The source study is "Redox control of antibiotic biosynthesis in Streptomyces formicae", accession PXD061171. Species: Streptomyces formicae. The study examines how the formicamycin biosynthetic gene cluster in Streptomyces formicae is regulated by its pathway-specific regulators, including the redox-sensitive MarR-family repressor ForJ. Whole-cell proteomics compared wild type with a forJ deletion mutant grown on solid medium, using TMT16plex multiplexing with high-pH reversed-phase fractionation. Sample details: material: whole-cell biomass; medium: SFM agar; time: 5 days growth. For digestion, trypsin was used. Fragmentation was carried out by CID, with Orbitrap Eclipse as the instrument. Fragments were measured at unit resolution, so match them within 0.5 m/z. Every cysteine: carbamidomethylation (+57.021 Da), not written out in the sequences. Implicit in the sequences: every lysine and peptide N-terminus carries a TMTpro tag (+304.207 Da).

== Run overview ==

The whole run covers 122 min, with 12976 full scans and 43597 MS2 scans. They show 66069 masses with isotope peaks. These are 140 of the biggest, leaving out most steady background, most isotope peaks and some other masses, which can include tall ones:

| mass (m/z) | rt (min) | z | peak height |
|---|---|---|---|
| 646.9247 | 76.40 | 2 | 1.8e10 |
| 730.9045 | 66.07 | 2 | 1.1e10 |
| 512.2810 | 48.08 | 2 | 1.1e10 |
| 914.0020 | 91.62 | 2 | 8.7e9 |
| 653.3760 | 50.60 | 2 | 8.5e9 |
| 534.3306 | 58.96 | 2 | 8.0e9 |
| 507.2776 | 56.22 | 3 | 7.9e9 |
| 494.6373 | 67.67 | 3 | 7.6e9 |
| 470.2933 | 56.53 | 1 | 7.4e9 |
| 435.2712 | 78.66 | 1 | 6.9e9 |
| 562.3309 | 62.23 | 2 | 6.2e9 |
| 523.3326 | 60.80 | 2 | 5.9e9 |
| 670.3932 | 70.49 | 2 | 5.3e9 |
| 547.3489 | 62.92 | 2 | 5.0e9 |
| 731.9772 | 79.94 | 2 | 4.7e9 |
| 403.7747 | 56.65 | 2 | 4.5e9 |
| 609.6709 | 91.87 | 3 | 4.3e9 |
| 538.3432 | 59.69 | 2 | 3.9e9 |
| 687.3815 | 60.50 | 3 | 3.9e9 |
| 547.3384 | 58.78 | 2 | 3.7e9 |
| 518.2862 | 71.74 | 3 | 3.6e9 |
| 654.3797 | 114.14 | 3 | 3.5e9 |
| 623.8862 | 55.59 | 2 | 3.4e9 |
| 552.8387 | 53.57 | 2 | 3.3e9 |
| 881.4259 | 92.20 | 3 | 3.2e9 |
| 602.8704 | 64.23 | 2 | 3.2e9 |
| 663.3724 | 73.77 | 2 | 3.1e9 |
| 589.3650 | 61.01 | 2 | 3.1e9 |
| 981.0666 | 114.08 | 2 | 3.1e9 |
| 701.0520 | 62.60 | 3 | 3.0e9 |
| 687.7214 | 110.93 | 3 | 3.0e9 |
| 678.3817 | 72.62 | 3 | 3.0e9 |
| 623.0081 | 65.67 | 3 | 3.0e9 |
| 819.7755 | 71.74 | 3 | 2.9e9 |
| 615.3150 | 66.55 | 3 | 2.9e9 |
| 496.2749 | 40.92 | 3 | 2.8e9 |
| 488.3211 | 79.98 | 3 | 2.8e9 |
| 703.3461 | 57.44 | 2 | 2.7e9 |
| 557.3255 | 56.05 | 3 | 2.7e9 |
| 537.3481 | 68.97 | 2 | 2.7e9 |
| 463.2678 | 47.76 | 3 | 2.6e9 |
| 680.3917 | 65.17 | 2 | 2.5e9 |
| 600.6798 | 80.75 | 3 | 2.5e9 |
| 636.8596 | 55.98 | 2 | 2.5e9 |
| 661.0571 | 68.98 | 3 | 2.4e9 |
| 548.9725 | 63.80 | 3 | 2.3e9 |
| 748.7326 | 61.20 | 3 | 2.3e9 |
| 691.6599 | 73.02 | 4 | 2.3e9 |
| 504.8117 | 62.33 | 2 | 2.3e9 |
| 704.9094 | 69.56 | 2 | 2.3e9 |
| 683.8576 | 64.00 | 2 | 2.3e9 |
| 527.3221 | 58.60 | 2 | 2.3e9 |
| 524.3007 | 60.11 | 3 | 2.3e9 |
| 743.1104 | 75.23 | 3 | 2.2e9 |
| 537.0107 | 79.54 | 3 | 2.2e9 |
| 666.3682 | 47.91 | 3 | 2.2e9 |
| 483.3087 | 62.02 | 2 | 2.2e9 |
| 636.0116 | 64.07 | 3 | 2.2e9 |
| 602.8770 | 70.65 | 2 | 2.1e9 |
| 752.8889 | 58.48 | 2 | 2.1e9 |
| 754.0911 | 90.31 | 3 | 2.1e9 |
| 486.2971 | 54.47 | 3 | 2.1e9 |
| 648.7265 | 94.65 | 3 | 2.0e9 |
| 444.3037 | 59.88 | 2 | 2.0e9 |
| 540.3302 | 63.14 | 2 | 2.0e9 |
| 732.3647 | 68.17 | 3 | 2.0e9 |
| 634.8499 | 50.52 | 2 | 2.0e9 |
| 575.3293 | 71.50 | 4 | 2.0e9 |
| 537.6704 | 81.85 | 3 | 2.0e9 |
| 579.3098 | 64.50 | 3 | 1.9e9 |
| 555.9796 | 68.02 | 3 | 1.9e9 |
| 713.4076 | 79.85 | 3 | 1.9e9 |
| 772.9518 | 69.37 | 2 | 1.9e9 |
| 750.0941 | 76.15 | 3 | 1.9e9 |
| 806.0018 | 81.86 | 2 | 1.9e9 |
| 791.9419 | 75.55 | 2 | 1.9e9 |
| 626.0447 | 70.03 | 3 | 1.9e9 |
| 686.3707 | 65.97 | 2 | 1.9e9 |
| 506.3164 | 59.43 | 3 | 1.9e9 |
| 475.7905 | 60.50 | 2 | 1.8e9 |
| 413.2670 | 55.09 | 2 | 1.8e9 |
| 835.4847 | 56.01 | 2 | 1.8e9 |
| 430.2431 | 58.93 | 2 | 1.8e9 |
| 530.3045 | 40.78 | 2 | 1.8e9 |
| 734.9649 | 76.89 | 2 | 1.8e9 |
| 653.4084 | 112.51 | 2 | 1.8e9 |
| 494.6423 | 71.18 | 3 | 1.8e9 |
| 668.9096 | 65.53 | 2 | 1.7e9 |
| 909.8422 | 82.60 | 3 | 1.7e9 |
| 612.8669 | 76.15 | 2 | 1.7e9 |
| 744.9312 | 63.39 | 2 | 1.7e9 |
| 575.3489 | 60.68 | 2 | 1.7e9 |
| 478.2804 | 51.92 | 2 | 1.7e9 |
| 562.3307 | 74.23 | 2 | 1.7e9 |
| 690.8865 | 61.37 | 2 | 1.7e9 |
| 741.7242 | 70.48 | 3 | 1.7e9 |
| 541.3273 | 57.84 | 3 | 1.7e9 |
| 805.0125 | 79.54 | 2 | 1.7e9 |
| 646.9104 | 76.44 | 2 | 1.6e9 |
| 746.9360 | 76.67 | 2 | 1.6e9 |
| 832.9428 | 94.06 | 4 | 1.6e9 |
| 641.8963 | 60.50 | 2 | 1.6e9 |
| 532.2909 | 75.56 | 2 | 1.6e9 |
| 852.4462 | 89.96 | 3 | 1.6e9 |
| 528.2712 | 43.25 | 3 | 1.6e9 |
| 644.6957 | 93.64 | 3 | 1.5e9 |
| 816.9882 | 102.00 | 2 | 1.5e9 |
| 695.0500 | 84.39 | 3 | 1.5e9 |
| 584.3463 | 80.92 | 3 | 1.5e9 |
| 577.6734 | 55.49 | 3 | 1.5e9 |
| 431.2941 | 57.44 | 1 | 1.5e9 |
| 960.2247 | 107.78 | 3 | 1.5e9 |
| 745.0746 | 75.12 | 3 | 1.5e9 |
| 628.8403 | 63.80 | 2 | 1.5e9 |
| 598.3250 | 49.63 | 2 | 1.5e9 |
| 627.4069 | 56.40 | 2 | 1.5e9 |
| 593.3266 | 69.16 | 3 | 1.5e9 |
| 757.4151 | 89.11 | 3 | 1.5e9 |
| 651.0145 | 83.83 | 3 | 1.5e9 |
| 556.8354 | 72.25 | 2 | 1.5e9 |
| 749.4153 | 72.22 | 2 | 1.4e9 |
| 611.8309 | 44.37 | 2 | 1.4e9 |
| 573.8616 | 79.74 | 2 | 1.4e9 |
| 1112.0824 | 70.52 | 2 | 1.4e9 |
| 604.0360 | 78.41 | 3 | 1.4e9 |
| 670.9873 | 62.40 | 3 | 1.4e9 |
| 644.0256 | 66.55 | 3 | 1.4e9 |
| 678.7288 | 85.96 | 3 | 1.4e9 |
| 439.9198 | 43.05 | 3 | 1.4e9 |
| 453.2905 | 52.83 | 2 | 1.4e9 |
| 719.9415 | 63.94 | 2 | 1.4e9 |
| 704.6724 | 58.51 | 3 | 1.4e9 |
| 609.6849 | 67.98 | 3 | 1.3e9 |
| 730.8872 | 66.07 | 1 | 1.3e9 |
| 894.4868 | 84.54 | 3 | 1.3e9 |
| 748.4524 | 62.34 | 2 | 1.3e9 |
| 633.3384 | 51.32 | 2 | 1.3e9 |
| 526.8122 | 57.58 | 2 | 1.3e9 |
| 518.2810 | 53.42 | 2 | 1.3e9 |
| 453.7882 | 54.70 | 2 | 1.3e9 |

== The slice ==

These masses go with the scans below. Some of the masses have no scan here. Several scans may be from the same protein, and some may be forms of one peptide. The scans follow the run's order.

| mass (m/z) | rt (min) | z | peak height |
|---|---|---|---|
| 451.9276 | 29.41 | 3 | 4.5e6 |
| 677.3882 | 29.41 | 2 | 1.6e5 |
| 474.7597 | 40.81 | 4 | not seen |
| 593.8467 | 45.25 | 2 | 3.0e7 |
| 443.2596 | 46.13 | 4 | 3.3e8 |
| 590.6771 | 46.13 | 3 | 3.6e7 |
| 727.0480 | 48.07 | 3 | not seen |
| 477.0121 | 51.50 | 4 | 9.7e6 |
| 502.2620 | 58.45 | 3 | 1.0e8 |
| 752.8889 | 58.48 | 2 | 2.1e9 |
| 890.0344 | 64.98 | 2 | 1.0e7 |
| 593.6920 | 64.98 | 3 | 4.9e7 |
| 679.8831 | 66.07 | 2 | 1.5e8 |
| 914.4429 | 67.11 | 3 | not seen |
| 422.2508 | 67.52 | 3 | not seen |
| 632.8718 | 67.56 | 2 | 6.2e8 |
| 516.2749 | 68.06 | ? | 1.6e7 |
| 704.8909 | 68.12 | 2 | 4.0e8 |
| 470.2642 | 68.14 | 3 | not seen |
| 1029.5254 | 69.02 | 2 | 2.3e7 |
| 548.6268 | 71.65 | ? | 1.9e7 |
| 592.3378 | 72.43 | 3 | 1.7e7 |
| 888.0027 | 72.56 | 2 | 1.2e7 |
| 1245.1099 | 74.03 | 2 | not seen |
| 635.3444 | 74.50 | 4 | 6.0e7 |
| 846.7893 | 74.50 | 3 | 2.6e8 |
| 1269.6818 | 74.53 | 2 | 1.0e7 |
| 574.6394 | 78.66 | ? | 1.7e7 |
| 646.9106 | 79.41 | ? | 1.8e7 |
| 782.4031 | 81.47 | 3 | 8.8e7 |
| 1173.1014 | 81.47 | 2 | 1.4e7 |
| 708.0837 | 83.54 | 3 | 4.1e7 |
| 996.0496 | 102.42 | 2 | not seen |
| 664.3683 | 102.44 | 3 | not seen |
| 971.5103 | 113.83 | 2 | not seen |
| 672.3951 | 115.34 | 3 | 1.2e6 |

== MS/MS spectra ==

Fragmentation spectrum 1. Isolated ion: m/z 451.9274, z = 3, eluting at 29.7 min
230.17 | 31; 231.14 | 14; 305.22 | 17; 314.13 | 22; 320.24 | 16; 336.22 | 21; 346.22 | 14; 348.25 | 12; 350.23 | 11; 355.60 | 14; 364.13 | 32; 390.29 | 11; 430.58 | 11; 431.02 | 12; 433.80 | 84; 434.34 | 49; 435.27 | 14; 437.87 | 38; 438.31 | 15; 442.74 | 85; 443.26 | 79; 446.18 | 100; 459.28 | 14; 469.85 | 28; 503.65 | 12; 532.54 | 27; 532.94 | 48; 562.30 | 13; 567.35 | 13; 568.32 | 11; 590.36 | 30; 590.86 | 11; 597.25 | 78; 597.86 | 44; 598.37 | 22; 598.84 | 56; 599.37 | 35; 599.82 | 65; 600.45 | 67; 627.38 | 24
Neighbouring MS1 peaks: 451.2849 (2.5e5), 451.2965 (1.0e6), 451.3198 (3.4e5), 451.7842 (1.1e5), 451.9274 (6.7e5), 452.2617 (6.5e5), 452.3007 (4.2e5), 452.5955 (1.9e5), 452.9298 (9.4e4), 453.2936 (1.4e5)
Best match: REHPALGGGR - 0.99
Protein: Alpha-glucosidase (KY5_2226, A0A291Q728)
Peak labels: 446.18 prec-H2O 3+; 364.13 b3 2+; 230.17 y5 2+; 590.36 b2 or b9 2+; 627.38 y7; 314.13 y7 2+; 346.22 y4; 459.28 y5; 562.30 a2 or b8 2+

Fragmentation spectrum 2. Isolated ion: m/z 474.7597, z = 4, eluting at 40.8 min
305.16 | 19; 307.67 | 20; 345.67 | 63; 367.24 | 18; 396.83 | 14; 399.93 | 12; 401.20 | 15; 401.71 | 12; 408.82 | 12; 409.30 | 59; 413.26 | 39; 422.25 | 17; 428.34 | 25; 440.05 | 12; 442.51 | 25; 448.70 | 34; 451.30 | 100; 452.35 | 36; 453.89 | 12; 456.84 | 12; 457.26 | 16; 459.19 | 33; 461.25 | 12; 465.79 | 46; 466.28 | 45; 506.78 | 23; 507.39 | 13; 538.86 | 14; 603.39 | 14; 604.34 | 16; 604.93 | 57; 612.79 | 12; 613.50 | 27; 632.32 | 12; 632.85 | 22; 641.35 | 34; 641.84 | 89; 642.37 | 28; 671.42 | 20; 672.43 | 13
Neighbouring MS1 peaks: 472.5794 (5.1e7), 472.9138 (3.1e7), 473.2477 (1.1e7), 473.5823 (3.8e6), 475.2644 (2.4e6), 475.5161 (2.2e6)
Best match: no peptide assigned

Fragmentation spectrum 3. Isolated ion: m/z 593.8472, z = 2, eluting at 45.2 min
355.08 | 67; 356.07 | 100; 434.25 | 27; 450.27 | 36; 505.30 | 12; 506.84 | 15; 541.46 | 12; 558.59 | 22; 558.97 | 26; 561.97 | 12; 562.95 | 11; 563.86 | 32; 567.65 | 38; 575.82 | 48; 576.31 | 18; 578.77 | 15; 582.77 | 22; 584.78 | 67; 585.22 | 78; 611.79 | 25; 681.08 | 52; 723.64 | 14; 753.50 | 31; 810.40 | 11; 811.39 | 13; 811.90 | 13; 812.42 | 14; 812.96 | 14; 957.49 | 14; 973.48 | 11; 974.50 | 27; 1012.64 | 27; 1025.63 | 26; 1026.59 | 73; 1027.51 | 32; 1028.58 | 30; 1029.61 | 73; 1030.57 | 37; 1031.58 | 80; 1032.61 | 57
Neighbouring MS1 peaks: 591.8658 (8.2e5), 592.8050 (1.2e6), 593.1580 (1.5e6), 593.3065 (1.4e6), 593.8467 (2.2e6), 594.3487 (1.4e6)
Best match: EAHSLGLR - 0.90
Protein: Alpha-glucosidase (KY5_2226, A0A291Q728)
Peak labels: 585.22 prec-H2O 2+; 450.27 b6 2+; 753.50 y7; 434.25 b1; 1012.64 b7; 506.84 b7 2+; 505.30 b2

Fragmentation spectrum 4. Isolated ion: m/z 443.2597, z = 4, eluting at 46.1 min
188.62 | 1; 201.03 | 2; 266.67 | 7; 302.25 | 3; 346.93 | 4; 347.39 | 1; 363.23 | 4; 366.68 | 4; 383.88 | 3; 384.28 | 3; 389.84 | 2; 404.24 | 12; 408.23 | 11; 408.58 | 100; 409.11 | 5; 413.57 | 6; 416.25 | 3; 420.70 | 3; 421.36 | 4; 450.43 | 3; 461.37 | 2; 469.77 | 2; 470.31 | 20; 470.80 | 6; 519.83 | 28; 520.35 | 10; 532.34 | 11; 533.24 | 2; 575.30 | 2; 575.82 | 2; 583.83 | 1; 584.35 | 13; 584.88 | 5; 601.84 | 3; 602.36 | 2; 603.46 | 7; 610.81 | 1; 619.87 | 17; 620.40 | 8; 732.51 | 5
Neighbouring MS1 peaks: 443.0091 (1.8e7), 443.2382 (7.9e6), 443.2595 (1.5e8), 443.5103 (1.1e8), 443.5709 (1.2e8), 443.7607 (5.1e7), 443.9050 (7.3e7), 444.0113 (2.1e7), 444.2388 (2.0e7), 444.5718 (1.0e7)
Best match: VQAEVVDHHK - 0.99
Protein: Large ribosomal subunit protein bL21 (rplU, A0A291Q7M9)
Peak labels: 519.83 y6 2+; 470.31 y5 2+; 619.87 y8 2+; 584.35 y7 2+; 404.24 b1; 532.34 b2; 603.46 b3; 732.51 b4; 363.23 y3 2+; 416.25 b5 2+; 533.24 b2 13C

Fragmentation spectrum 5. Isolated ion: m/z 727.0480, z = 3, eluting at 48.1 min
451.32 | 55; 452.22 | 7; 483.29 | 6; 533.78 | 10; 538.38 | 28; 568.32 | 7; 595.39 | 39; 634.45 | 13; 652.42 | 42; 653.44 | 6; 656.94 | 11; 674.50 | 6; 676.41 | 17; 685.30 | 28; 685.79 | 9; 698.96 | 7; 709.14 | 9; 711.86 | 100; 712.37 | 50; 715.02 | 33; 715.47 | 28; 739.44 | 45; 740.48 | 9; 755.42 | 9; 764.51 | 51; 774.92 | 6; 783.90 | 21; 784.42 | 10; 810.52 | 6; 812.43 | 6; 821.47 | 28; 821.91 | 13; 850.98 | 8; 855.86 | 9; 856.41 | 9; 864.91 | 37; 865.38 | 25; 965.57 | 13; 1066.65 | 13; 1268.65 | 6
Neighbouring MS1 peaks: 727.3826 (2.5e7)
Best match: SSSATNLTSDTASGGSK - 0.99
Protein: Uncharacterized protein (KY5_6637c, A0A291QJN8)
Peak labels: 711.86 b12-H2O 2+; 451.32 y1; 764.51 b13 2+; 739.44 y5; 652.42 y4; 595.39 y3; 864.91 b16 2+; 538.38 y2; 685.30 b11 2+; 821.47 b15 2+; 783.90 b14-H2O 2+; 676.41 b11-H2O 2+; 965.57 b7; 1066.65 b8; 634.45 y4-H2O; 533.78 b8 2+; 855.86 b16-H2O 2+; 755.42 b13-H2O 2+; 740.48 y5 13C; 850.98 y15 2+; 452.22 y1 13C; 568.32 b9-H2O 2+; 810.52 y6; 653.44 y4 13C; 483.29 b7 2+; 1268.65 b10; 812.43 b15-H2O 2+

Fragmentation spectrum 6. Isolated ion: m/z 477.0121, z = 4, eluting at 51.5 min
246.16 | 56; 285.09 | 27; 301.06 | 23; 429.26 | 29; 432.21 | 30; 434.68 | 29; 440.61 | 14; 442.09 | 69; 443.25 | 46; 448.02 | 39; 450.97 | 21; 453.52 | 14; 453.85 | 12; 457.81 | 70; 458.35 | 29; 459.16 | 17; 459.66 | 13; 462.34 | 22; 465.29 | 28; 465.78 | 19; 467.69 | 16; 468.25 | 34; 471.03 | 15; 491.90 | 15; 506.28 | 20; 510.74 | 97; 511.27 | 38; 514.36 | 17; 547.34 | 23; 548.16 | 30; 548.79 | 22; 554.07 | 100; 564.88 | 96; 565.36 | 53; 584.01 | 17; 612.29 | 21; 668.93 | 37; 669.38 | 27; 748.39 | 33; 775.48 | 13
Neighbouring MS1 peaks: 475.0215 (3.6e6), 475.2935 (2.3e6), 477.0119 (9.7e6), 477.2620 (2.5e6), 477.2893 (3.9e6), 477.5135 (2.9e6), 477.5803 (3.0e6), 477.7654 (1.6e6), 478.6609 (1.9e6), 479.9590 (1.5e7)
Best match: LESNHPALGIHADAR - 0.99
Protein: Acetolactate synthase large subunit (KY5_2907c, A0A291Q8W4)
Peak labels: 554.07 b13 3+; 510.74 y10 2+; 246.16 y2; 668.93 b10 2+; 748.39 b4; 432.21 y4; 285.09 y8 3+ or y5 2+; 547.34 b2; 462.34 y9 2+; 612.29 b9 2+; 584.01 b8 2+

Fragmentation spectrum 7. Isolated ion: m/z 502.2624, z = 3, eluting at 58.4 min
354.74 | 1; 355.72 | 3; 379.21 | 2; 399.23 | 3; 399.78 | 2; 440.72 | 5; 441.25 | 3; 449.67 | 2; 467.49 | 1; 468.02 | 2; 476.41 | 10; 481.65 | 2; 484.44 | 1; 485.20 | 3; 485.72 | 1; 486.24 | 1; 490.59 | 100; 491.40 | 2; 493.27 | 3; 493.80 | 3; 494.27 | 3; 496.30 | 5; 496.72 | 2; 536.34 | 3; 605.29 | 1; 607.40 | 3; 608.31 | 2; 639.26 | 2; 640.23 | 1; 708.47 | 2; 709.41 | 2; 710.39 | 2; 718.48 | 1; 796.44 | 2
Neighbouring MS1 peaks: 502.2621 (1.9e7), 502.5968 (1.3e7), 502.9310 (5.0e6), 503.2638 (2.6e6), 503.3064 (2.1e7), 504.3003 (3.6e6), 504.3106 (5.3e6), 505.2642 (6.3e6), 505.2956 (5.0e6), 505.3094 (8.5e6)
Best match: YGNASTADFVR - 0.99
Protein: Aminopeptidase N (KY5_5634, A0A291QGC1)
Peak labels: 490.59 y9 2+; 476.41 b7-H2O 2+; 440.72 b6-H2O 2+; 536.34 y4; 485.20 b7 2+; 399.23 b5 2+; 708.47 y6

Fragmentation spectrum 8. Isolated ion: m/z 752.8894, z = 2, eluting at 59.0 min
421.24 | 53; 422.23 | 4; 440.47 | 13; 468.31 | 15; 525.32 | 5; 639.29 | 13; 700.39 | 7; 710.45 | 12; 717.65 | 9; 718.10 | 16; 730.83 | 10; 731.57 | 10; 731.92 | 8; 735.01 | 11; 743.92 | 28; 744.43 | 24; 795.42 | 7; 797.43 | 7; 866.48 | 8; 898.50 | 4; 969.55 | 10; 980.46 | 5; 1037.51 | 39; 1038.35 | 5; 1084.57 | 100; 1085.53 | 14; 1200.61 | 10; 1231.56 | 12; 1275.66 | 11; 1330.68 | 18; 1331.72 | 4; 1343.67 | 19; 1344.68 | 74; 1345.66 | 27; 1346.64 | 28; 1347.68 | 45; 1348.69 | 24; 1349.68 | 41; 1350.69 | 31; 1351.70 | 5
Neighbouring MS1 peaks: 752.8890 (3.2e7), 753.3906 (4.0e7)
Best match: YGNASTADFVR - 0.99
Protein: Aminopeptidase N (KY5_5634, A0A291QGC1)
Peak labels: 1084.57 b8; 421.24 y3; 1037.51 y10; 743.92 prec-H2O 2+; 1330.68 b10; 468.31 b1; 1085.53 b8 13C; 639.29 b3; 710.45 b4; 1231.56 b9; 969.55 b7; 866.48 y8; 797.43 b5; 795.42 y7; 525.32 b2; 1038.35 y10 13C; 980.46 y9; 1331.72 b10 13C; 898.50 b6; 422.23 y3 13C

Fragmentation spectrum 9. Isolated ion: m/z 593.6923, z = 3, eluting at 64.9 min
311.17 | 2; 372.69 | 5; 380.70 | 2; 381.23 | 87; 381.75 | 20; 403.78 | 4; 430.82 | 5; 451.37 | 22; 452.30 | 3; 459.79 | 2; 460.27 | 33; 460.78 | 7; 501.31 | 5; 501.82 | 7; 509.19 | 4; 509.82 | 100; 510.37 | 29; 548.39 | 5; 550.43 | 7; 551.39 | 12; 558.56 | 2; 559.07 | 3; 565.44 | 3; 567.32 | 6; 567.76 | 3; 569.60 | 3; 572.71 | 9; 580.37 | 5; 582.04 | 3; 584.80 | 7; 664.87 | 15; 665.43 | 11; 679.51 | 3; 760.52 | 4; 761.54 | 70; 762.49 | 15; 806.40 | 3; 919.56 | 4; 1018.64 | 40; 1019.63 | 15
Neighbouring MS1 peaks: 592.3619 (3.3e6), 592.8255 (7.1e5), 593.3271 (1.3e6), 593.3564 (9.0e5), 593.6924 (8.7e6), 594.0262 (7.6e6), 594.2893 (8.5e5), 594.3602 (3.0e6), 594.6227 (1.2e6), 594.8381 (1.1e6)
Best match: TGTNQLVPNVK - 0.99
Protein: Uncharacterized protein (KY5_6637c, A0A291QJN8)
Peak labels: 509.82 b7 2+; 381.23 y4 2+; 761.54 y4; 1018.64 b7; 460.27 b6 2+; 451.37 y1; 1019.63 b7 13C; 664.87 b10 2+; 762.49 y4 13C; 551.39 y7 2+; 550.43 y2; 430.82 y5 2+; 919.56 b6; 403.78 b5 2+; 452.30 y1 13C; 806.40 b5; 558.56 b8 2+

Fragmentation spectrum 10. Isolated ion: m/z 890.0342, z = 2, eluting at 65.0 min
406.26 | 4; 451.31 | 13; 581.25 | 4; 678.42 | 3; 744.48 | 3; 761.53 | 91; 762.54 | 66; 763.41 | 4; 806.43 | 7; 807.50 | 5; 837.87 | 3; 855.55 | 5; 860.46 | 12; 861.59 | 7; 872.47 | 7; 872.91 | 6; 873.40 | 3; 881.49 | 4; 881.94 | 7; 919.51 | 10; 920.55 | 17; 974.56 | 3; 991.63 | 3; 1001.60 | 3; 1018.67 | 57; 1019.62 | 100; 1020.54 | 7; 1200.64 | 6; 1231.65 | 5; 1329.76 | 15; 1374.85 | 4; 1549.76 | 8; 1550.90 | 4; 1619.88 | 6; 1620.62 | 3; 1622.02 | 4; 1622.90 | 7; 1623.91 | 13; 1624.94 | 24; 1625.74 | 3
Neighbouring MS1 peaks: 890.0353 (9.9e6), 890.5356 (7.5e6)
Same neutral mass as scan 9, at another charge and at about the same time. The peaks in common include that scan's b5, b6, b7, y1 and y4.
Best match: TGTNQLVPNVK - 0.99
Protein: Uncharacterized protein (KY5_6637c, A0A291QJN8)
Peak labels: 761.53 y4; 1018.67 b7; 451.31 y1; 860.46 y5; 919.51 b6; 861.59 y5 13C; 806.43 b5; 406.26 b1; 744.48 y4-NH3; 1001.60 b7-NH3; 678.42 b4

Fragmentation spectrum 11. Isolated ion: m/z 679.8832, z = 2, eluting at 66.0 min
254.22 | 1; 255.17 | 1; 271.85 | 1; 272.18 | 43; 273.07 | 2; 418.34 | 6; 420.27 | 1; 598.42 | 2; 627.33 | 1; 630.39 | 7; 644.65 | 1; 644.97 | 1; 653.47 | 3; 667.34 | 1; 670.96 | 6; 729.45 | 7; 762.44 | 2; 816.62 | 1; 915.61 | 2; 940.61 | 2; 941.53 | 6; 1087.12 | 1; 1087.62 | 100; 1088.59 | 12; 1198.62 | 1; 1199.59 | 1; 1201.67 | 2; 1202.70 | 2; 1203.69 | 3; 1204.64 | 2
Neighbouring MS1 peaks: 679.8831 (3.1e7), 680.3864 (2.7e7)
Best match: LPDVSVGDPR - 0.99
Protein: Aldehyde dehydrogenase (KY5_0939c, A0A291Q385)
Peak labels: 1087.62 b8; 272.18 y2; 1088.59 b8 13C; 670.96 prec-H2O 2+; 418.34 b1; 941.53 y9; 915.61 b6

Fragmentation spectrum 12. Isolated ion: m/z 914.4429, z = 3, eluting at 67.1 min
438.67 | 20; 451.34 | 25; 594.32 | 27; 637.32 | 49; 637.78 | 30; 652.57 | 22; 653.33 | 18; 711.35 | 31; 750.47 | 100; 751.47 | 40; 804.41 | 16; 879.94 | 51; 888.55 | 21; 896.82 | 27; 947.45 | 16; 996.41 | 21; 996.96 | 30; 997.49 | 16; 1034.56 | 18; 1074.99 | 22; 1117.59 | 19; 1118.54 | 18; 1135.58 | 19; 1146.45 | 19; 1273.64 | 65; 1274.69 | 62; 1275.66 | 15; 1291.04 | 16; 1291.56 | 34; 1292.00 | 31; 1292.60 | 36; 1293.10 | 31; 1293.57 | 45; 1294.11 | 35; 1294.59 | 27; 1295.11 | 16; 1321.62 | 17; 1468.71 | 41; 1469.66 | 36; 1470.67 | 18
Best match: CEPNAASTWFPSSDHPSDK - 0.99
Protein: Aminopeptidase N (KY5_5634, A0A291QGC1)
Peak labels: 750.47 y4; 1273.64 y9; 1274.69 y9 13C; 637.32 y9 2+; 1468.71 b10; 751.47 y4 13C; 1469.66 b10 13C; 711.35 y10 2+; 594.32 b2; 451.34 y1; 652.57 b9-H2O 2+; 1074.99 y17 2+; 996.41 b15 2+; 1146.45 b18 2+; 1117.59 b8-H2O; 1135.58 b8; 1034.56 b7; 1321.62 b9; 947.45 b6

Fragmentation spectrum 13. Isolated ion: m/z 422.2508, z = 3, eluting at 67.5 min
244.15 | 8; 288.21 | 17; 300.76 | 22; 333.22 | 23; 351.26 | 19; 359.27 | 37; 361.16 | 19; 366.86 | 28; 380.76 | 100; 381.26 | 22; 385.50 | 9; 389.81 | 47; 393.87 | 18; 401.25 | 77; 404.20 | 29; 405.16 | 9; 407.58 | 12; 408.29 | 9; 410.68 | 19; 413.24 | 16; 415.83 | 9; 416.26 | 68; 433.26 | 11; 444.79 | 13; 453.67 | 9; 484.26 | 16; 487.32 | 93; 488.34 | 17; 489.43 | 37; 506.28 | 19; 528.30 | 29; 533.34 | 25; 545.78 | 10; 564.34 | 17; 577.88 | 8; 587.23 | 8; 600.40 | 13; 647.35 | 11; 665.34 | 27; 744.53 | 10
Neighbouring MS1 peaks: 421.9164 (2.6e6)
Best match: GAMTLQALR - 0.99
Protein: Aminopeptidase N (KY5_5634, A0A291QGC1)
Peak labels: 380.76 b5-H2O 2+; 487.32 y4; 416.26 prec-H2O 3+; 389.81 b5 2+; 489.43 b7 2+; 359.27 y3; 665.34 b4; 333.22 b4 2+; 300.76 y5 2+; 351.26 y6 2+; 288.21 y2; 488.34 y4 13C; 564.34 b3; 444.79 b6-H2O 2+; 600.40 y5; 647.35 b4-H2O; 433.26 b2; 545.78 b8 2+; 244.15 y4 2+

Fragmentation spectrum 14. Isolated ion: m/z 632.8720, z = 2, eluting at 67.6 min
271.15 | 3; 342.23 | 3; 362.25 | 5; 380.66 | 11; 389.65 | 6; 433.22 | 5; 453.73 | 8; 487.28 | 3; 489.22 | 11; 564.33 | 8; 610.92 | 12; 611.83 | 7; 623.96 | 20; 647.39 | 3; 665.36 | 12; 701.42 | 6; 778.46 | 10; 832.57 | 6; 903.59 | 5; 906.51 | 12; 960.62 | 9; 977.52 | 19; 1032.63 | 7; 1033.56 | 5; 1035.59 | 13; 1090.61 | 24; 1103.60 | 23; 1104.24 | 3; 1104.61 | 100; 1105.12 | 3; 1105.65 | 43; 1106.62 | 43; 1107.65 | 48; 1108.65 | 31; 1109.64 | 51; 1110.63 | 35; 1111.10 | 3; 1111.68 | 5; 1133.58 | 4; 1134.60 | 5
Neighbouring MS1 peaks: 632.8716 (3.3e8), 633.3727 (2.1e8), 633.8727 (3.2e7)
The same neutral mass as scan 13, at another charge and at about the same time. Recurring here: that scan's b2, b3, b4 and y4.
Best match: GAMTLQALR - 0.99
Protein: Aminopeptidase N (KY5_5634, A0A291QGC1)
Peak labels: 1090.61 b8; 623.96 prec-H2O 2+; 977.52 b7; 665.36 b4; 906.51 b6; 778.46 b5; 960.62 b7-NH3; 564.33 b3; 832.57 y7; 701.42 y6; 903.59 y8; 433.22 b2; 362.25 b1; 271.15 y2-NH3; 647.39 b4-H2O; 487.28 y4

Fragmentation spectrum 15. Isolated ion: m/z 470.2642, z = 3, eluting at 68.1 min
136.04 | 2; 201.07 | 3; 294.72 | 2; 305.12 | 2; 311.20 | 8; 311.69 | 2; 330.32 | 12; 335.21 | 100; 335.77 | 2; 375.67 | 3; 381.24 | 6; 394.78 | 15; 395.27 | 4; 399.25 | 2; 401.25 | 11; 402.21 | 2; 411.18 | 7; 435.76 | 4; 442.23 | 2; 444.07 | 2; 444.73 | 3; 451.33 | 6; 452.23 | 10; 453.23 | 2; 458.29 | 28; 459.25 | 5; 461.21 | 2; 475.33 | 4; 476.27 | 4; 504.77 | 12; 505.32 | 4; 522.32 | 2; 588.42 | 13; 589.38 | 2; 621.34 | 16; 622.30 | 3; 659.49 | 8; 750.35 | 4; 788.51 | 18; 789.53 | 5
Best match: GILAEYGPER - 0.99
Protein: Alpha-glucosidase (KY5_2226, A0A291Q728)
Peak labels: 458.29 y4; 788.51 b5; 621.34 y5; 394.78 b5 2+; 588.42 b3; 330.32 b4 2+; 504.77 b7 2+; 401.25 y3; 311.20 y5 2+; 659.49 b4; 411.18 y7 2+; 459.25 y4 13C; 789.53 b5 13C; 750.35 y6; 475.33 b2; 622.30 y5 13C; 375.67 y6 2+; 589.38 b3 13C

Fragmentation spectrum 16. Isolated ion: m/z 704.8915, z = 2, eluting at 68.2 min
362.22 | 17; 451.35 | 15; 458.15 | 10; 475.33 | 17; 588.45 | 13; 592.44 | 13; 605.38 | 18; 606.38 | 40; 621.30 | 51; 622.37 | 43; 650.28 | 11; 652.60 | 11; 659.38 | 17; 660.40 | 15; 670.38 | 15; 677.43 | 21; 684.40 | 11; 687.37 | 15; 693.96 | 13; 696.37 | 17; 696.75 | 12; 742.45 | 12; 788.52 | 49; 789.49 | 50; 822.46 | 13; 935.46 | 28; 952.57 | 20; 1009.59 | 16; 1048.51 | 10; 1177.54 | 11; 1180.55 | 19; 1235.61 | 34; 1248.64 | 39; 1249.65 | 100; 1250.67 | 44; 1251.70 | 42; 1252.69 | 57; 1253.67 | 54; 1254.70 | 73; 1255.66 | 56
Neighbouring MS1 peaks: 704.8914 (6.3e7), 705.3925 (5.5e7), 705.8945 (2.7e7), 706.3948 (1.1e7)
Same neutral mass as scan 15, in a different charge state and at about the same time. Shared peaks include that scan's b2, b3, b4, b5, y4 and y5.
Best match: GILAEYGPER - 0.90
Protein: Alpha-glucosidase (KY5_2226, A0A291Q728)
Peak labels: 621.30 y5; 788.52 b5; 659.38 b4; 362.22 b1; 475.33 b2; 588.45 b3; 458.15 y4

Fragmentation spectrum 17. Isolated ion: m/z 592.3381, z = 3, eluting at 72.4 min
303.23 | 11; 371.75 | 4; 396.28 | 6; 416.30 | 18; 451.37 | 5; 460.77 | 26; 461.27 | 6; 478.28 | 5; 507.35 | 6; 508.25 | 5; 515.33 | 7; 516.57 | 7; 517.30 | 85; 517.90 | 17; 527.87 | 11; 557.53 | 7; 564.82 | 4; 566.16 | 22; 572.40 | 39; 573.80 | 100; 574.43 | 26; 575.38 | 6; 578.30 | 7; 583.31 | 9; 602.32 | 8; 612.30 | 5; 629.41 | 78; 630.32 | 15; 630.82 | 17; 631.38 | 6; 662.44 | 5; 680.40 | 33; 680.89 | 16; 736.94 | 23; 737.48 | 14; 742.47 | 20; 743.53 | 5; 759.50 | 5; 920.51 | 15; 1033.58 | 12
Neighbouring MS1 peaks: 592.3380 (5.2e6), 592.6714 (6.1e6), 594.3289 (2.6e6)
Best match: TQQEELIGGVLQR - 0.99
Protein: NACHT domain-containing protein (KY5_5714c, A0A291QGJ9)
Peak labels: 573.80 b7 2+; 517.30 b6 2+; 629.41 y6; 572.40 y5; 680.40 b10 2+; 460.77 b5 2+; 736.94 b11 2+; 742.47 y7; 416.30 y3; 630.82 b9 2+; 920.51 b5; 630.32 y6 13C; 1033.58 b6; 303.23 y2; 602.32 b8 2+; 557.53 y10 2+; 515.33 y4; 743.53 y7 13C; 662.44 b3; 564.82 b7-H2O 2+; 371.75 y7 2+

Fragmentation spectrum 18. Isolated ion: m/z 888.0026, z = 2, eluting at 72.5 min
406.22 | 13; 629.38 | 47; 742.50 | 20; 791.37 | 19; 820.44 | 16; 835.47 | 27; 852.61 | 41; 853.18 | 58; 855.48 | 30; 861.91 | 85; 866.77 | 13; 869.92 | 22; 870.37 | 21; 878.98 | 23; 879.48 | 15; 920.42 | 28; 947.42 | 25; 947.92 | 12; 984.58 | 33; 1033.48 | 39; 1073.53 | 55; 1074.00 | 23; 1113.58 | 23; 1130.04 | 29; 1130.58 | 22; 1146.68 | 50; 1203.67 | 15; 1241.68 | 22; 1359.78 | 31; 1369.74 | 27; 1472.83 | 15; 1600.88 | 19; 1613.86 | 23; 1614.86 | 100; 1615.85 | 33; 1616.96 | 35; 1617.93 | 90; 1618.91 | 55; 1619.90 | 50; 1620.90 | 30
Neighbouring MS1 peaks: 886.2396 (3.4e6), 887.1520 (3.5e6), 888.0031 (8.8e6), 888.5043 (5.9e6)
The same neutral mass as scan 17, at another charge and at about the same time. Shared peaks include that scan's b5, b6, y6 and y7.
Best match: TQQEELIGGVLQR - 0.99
Protein: NACHT domain-containing protein (KY5_5714c, A0A291QGJ9)
Peak labels: 1146.68 b7; 629.38 y6; 1033.48 b6; 984.58 y9; 1359.78 b10; 855.48 y8; 920.42 b5; 1369.74 y12; 878.98 prec-H2O 2+; 1113.58 y10; 1241.68 y11; 742.50 y7; 791.37 b4; 1600.88 b12; 1472.83 b11; 1203.67 b8; 406.22 b1

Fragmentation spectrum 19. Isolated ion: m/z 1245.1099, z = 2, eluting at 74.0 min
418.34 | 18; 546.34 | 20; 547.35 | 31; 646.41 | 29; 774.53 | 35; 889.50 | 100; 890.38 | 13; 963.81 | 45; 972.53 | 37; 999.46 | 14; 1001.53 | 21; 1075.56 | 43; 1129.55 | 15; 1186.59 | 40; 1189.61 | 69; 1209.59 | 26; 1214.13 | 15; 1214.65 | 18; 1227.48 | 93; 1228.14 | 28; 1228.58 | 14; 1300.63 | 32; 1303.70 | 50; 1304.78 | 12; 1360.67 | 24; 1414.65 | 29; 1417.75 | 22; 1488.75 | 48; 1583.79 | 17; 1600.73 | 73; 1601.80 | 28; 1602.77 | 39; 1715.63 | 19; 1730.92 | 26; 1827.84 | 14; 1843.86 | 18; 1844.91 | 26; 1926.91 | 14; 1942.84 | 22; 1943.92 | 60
Best match: IEVQDWNNGGANQNVATFAH - 0.99
Protein: Uncharacterized protein (KY5_6637c, A0A291QJN8)
Peak labels: 889.50 b5; 1600.73 y15; 1189.61 b7; 1943.92 b15; 1303.70 b8; 1488.75 b11; 1075.56 b6; 1186.59 y12; 1602.77 b12; 774.53 b4; 1300.63 y13; 547.35 b2; 1414.65 y14; 646.41 b3; 1601.80 y15 13C; 1844.91 b14; 1730.92 b13; 1360.67 b9; 1417.75 b10; 1942.84 y18; 1001.53 y9; 546.34 y5; 1715.63 y16; 1843.86 y17; 418.34 b1; 1583.79 y15-NH3; 1129.55 y11; 1926.91 b15-NH3; 1827.84 b14-NH3; 890.38 b5 13C; 1304.78 b8 13C

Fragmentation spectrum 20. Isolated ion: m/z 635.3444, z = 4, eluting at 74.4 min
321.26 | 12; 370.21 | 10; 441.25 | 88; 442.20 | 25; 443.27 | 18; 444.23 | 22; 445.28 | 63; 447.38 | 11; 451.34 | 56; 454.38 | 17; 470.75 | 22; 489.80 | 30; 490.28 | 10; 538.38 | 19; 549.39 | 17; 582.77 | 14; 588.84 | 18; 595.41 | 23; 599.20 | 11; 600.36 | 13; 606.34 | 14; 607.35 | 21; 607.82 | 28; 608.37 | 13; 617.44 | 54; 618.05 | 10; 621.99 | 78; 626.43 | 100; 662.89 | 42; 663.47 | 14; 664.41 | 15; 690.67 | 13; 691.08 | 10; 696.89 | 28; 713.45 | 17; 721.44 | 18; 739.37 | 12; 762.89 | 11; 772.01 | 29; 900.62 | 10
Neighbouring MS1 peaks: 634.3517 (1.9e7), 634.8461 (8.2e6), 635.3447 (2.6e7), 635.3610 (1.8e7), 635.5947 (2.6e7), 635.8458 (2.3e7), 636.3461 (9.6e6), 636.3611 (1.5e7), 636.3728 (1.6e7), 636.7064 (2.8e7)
Relative to scan 5, this peptide measures about 359.23 Da heavier. Shared peaks include that scan's y1, y2, y3 and y5. Shifted by that mass, divided by the ion's charge: that scan's b7 2+ to 662.89 (b10 2+ here), b8 2+ to 713.45 (b11 2+ here).
Best match: VIFSSSATNLTSDTASGGSK - 0.90
Protein: Uncharacterized protein (KY5_6637c, A0A291QJN8)
Peak labels: 451.34 y1; 662.89 b10 2+; 772.01 y13 2+; 607.82 y10 2+; 595.41 y3; 538.38 y2; 721.44 y12 2+ or y5-H2O; 713.45 b11 2+; 664.41 b3 or y11 2+; 739.37 y5; 900.62 b15 2+

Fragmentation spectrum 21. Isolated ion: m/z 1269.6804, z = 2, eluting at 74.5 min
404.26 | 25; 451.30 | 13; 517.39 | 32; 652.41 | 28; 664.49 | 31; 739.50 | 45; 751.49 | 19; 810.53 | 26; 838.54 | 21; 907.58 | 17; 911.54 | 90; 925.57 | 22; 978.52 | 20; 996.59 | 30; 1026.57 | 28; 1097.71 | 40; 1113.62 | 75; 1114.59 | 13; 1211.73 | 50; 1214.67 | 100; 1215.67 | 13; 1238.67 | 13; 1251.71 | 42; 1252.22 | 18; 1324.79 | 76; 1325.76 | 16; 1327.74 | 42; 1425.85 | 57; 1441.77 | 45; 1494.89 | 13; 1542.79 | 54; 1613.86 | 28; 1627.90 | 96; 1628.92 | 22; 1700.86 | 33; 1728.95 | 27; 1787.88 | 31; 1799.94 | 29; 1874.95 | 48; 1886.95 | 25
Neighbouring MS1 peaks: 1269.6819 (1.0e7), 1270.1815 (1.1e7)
Relative to scan 5, the neutral mass is about 359.22 Da heavier. Shared peaks include that scan's y1, y4, y5 and y6. Shifted by that mass: scan 5's b7 to 1324.79 (b10 here), b8 to 1425.85 (b11 here), b10 to 1627.90 (b13 here).
Best match: VIFSSSATNLTSDTASGGSK - 0.99
Protein: Uncharacterized protein (KY5_6637c, A0A291QJN8)
Peak labels: 1214.67 y10; 1627.90 b13; 911.54 y7; 1324.79 b10; 1113.62 y9; 1425.85 b11; 1542.79 y13; 1211.73 b9; 1874.95 y17; 739.50 y5; 1441.77 y12; 1327.74 y11; 1097.71 b8; 1700.86 y15; 517.39 b2; 664.49 b3; 1787.88 y16; 996.59 b7; 1799.94 b15; 1613.86 y14; 652.41 y4; 1026.57 y8; 1728.95 b14; 810.53 y6; 1886.95 b16; 404.26 b1; 925.57 b6; 1628.92 b13 13C; 838.54 b5; 978.52 b7-H2O; 751.49 b4; 907.58 b6-H2O; 1325.76 b10 13C; 451.30 y1; 1215.67 y10 13C; 1494.89 b12-H2O; 1114.59 y9 13C

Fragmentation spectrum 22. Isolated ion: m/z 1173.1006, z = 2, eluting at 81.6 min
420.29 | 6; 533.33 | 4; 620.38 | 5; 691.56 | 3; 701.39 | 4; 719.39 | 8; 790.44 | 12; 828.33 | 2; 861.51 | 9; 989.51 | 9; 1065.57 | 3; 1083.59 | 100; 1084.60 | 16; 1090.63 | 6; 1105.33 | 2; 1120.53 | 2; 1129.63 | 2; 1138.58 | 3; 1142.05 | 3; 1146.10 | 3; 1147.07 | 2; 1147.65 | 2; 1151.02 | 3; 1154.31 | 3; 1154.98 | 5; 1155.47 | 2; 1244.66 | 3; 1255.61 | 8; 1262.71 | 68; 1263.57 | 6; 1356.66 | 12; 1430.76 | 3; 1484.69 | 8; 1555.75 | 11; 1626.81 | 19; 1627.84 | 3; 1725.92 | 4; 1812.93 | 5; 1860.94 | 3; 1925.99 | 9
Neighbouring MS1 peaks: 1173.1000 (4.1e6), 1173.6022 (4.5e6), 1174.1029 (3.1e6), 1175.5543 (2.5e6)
Best match: DLSVAAQTGDPASTLEFYR - 0.99
Protein: Alpha-glucosidase (KY5_2226, A0A291Q728)
Peak labels: 1083.59 y9; 1262.71 b10; 1626.81 y15; 1084.60 y9 13C; 790.44 b5; 1356.66 y12; 1555.75 y14; 989.51 b7; 861.51 b6; 1925.99 y18; 719.39 b4; 1255.61 y11; 1484.69 y13; 420.29 b1; 1263.57 b10 13C; 1090.63 b8; 1812.93 y17; 620.38 b3; 533.33 b2; 1725.92 y16; 701.39 b4-H2O; 1430.76 b12; 691.56 a4; 1065.57 y9-H2O; 1244.66 b10-H2O; 1860.94 b16; 1627.84 y15 13C; 828.33 y6; 1147.65 b9; 1129.63 b9-H2O

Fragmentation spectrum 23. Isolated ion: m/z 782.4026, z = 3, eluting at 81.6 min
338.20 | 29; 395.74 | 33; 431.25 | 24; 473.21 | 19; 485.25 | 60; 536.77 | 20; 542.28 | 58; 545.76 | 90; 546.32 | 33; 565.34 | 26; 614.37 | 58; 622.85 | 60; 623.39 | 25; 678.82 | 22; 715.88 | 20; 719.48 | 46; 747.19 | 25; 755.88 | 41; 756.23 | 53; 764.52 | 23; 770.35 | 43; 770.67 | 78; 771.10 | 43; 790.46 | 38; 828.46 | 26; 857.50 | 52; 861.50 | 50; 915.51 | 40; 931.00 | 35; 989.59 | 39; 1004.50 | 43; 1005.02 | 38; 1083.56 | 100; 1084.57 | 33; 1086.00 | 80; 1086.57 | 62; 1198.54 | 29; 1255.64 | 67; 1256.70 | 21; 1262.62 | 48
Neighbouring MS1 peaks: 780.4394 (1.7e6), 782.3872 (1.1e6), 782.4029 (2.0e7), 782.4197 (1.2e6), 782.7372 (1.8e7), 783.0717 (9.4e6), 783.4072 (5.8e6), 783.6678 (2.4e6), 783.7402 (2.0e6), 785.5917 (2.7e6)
Same neutral mass as scan 22, at another charge and at about the same time. Shared peaks include scan 22's b4, b5, b6, b7, b10, y6, y9 and y11.
Best match: DLSVAAQTGDPASTLEFYR - 0.99
Protein: Alpha-glucosidase (KY5_2226, A0A291Q728)
Peak labels: 1083.56 y9; 1086.00 b18 2+; 1255.64 y11; 622.85 b10-H2O 2+; 485.25 y3; 542.28 y9 2+; 614.37 y4; 857.50 b15-H2O 2+; 861.50 b6; 1262.62 b10; 719.48 b4; 1004.50 b17 2+; 915.51 y7; 989.59 b7; 790.46 b5; 931.00 b16 2+; 1084.57 y9 13C; 338.20 y2; 1198.54 y10; 828.46 y6; 565.34 b9-H2O 2+; 431.25 b6 2+; 678.82 y12 2+; 1256.70 y11 13C; 715.88 b12 2+

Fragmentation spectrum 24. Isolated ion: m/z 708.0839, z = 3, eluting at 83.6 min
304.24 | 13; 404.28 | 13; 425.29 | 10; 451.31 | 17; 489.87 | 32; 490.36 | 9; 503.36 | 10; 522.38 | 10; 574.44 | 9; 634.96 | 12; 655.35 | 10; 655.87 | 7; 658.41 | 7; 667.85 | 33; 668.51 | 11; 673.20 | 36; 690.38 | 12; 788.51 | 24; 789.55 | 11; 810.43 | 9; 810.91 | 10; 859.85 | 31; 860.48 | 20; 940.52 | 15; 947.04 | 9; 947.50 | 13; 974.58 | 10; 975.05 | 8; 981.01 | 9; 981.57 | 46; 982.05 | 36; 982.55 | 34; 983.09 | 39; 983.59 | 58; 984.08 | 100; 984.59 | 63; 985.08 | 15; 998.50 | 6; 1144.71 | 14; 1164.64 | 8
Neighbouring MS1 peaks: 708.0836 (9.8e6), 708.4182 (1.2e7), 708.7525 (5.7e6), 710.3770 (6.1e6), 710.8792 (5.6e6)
Best match: VVAVDAVADELEKR - 0.99
Protein: Aldehyde dehydrogenase (KY5_0939c, A0A291Q385)
Peak labels: 667.85 y9 2+; 489.87 y5 2+; 859.85 y13 2+; 788.51 b5; 1144.71 b9; 404.28 b1; 304.24 y2 2+; 789.55 b5 13C; 503.36 b2; 425.29 y4 2+; 810.91 y12 2+; 974.58 b13 2+; 574.44 b3; 1164.64 y7

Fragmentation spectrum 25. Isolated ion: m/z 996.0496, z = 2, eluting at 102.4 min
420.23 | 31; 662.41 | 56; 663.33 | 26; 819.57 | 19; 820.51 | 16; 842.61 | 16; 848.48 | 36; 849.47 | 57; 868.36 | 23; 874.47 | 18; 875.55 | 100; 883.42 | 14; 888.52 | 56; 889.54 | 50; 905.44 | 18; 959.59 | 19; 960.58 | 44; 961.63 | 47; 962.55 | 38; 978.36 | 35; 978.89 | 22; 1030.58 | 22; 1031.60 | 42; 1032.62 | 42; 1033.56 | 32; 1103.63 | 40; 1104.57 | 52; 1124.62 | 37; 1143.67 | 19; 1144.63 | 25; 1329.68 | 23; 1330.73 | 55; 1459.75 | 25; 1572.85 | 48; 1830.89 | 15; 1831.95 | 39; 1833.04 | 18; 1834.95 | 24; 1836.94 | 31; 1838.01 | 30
Best match: DIEWLAAPEGVLAFR - 0.99
Protein: Alpha-glucosidase (KY5_2226, A0A291Q728)
Peak labels: 888.52 y8; 662.41 y6 or b3; 961.63 b5; 1032.62 b6; 1103.63 b7; 848.48 b4; 1033.56 b6 13C; 420.23 b1; 1329.68 b9 or y12; 1030.58 y10; 959.59 y9; 1143.67 y11

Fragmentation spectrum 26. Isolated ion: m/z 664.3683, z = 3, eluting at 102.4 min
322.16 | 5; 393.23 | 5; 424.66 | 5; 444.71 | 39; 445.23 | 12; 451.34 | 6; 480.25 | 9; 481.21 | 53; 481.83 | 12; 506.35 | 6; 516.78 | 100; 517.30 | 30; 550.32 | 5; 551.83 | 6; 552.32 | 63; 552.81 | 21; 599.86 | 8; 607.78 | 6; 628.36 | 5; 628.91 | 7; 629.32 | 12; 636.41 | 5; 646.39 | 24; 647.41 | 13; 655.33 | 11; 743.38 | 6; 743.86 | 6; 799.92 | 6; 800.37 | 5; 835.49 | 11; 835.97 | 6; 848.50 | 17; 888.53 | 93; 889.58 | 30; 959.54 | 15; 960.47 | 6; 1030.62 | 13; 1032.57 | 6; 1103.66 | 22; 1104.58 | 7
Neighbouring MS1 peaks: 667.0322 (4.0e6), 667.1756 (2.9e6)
Same neutral mass as scan 25, in a different charge state and at about the same time. Shared peaks include scan 25's b4, b6, b7, y8, y9 and y10.
Best match: DIEWLAAPEGVLAFR - 0.99
Protein: Alpha-glucosidase (KY5_2226, A0A291Q728)
Peak labels: 516.78 b6 2+; 888.53 y8; 552.32 b7 2+; 444.71 y8 2+; 889.58 y8 13C; 1103.66 b7; 848.50 b4; 959.54 y9; 1030.62 y10; 835.49 b13 2+; 480.25 y9 2+; 1104.58 b7 13C; 799.92 b12 2+; 1032.57 b6; 743.38 b11 2+; 960.47 y9 13C; 506.35 y4; 393.23 y3; 322.16 y2

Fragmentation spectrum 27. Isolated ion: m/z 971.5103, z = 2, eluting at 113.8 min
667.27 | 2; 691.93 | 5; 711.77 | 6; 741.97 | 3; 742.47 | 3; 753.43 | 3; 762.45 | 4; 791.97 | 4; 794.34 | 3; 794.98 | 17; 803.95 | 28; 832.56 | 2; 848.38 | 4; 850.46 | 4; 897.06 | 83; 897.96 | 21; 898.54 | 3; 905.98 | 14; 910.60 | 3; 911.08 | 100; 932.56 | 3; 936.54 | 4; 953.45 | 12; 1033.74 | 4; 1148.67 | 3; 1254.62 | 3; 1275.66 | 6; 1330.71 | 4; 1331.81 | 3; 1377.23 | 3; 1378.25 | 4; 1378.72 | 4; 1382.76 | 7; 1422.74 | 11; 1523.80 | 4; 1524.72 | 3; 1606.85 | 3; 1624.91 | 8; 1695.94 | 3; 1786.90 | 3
Best match: ISGEQLDDLFTTWL - 0.90
Protein: Aminopeptidase N (KY5_5634, A0A291QGC1)
Peak labels: 1422.74 b10; 1624.91 b12; 1275.66 b9; 1523.80 b11; 762.45 y6-H2O; 1606.85 b12-H2O; 932.56 b6; 667.27 y5

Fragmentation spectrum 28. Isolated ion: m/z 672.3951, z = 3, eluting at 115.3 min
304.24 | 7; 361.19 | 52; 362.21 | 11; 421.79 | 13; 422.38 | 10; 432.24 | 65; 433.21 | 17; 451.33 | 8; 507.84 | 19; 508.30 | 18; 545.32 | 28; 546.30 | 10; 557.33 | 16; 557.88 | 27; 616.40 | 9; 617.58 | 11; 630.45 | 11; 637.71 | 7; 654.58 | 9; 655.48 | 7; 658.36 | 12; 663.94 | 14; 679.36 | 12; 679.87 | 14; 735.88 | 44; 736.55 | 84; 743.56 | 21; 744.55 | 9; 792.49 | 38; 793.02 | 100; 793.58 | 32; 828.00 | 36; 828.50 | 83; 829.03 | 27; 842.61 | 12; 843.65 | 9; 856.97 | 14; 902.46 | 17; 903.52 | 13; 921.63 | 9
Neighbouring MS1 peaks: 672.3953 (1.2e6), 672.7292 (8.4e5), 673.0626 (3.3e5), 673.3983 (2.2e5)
Best match: VLLLVDGVDELLAGER - 0.99
Protein: NACHT domain-containing protein (KY5_5714c, A0A291QGJ9)
Peak labels: 432.24 y4; 361.19 y3; 735.88 b11 2+; 792.49 b12 2+; 828.00 b13 2+; 545.32 y5; 743.56 b4; 902.46 y8; 433.21 y4 13C; 557.33 b8 2+; 679.87 b10 2+; 856.97 b14 2+; 842.61 b5; 658.36 y6; 630.45 b3; 362.21 y3 13C; 546.30 y5 13C; 744.55 b4 13C; 304.24 y2

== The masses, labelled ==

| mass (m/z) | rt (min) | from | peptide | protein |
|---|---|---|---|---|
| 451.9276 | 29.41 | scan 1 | REHPALGGGR | Alpha-glucosidase (A0A291Q728) |
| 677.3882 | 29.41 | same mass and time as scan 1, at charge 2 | REHPALGGGR | Alpha-glucosidase (A0A291Q728) |
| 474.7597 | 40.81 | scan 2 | unknown | - |
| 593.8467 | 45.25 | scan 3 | EAHSLGLR | Alpha-glucosidase (A0A291Q728) |
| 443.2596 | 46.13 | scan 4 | VQAEVVDHHK | rplU |
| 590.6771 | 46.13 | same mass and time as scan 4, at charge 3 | VQAEVVDHHK | rplU |
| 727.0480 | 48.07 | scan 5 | SSSATNLTSDTASGGSK | Uncharacterized protein (A0A291QJN8) |
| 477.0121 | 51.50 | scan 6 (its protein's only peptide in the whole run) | LESNHPALGIHADAR | Acetolactate synthase large subunit (A0A291Q8W4) (rests on one peptide) |
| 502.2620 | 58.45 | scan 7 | YGNASTADFVR | Aminopeptidase N (A0A291QGC1) |
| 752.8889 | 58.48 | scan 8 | YGNASTADFVR | Aminopeptidase N (A0A291QGC1) |
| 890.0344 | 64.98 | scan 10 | TGTNQLVPNVK | Uncharacterized protein (A0A291QJN8) |
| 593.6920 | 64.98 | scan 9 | TGTNQLVPNVK | Uncharacterized protein (A0A291QJN8) |
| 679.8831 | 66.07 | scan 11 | LPDVSVGDPR | Aldehyde dehydrogenase (A0A291Q385) |
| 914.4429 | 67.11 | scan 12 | CEPNAASTWFPSSDHPSDK | Aminopeptidase N (A0A291QGC1) |
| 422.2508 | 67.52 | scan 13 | GAMTLQALR | Aminopeptidase N (A0A291QGC1) |
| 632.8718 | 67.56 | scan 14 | GAMTLQALR | Aminopeptidase N (A0A291QGC1) |
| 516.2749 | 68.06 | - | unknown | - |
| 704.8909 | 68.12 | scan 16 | GILAEYGPER | Alpha-glucosidase (A0A291Q728) |
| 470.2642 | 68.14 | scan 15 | GILAEYGPER | Alpha-glucosidase (A0A291Q728) |
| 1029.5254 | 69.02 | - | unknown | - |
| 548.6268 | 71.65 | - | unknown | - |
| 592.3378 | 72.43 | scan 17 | TQQEELIGGVLQR | NACHT domain-containing protein (A0A291QGJ9) |
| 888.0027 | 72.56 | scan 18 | TQQEELIGGVLQR | NACHT domain-containing protein (A0A291QGJ9) |
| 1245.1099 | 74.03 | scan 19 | IEVQDWNNGGANQNVATFAH | Uncharacterized protein (A0A291QJN8) |
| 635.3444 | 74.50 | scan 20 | VIFSSSATNLTSDTASGGSK | Uncharacterized protein (A0A291QJN8) |
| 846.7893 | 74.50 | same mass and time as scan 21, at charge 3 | VIFSSSATNLTSDTASGGSK | Uncharacterized protein (A0A291QJN8) |
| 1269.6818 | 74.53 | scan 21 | VIFSSSATNLTSDTASGGSK | Uncharacterized protein (A0A291QJN8) |
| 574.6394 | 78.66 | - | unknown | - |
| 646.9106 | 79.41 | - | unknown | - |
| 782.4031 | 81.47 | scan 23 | DLSVAAQTGDPASTLEFYR | Alpha-glucosidase (A0A291Q728) |
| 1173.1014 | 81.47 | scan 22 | DLSVAAQTGDPASTLEFYR | Alpha-glucosidase (A0A291Q728) |
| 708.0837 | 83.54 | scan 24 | VVAVDAVADELEKR | Aldehyde dehydrogenase (A0A291Q385) |
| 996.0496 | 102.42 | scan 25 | DIEWLAAPEGVLAFR | Alpha-glucosidase (A0A291Q728) |
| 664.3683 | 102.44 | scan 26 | DIEWLAAPEGVLAFR | Alpha-glucosidase (A0A291Q728) |
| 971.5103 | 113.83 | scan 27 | ISGEQLDDLFTTWL | Aminopeptidase N (A0A291QGC1) |
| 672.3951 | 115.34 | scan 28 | VLLLVDGVDELLAGER | NACHT domain-containing protein (A0A291QGJ9) |

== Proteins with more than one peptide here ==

- Scans 1, 3, 15, 16, 22, 23, 25 and 26: 5 peptides of Alpha-glucosidase (KY5_2226, A0A291Q728). These scans cover residues 102-109, 262-271, 444-462 and 469-493 of its 546 residues.
- Scans 5, 9, 10, 19, 20 and 21: 4 peptides of Uncharacterized protein (KY5_6637c, A0A291QJN8). These scans cover residues 81-100, 192-211 and 284-294 of its 375 residues.
- Scans 7, 8, 12, 13, 14 and 27: 4 peptides of Aminopeptidase N (KY5_5634, A0A291QGC1). These scans cover residues 161-179, 398-406, 427-437 and 442-455 of its 466 residues.
- Scans 11 and 24: 2 peptides of Aldehyde dehydrogenase (KY5_0939c, A0A291Q385). These scans cover residues 292-305 and 310-319 of its 477 residues.
- Scans 17, 18 and 28: 2 peptides of NACHT domain-containing protein (KY5_5714c, A0A291QGJ9). These scans cover residues 370-385 and 653-665 of its 1015 residues.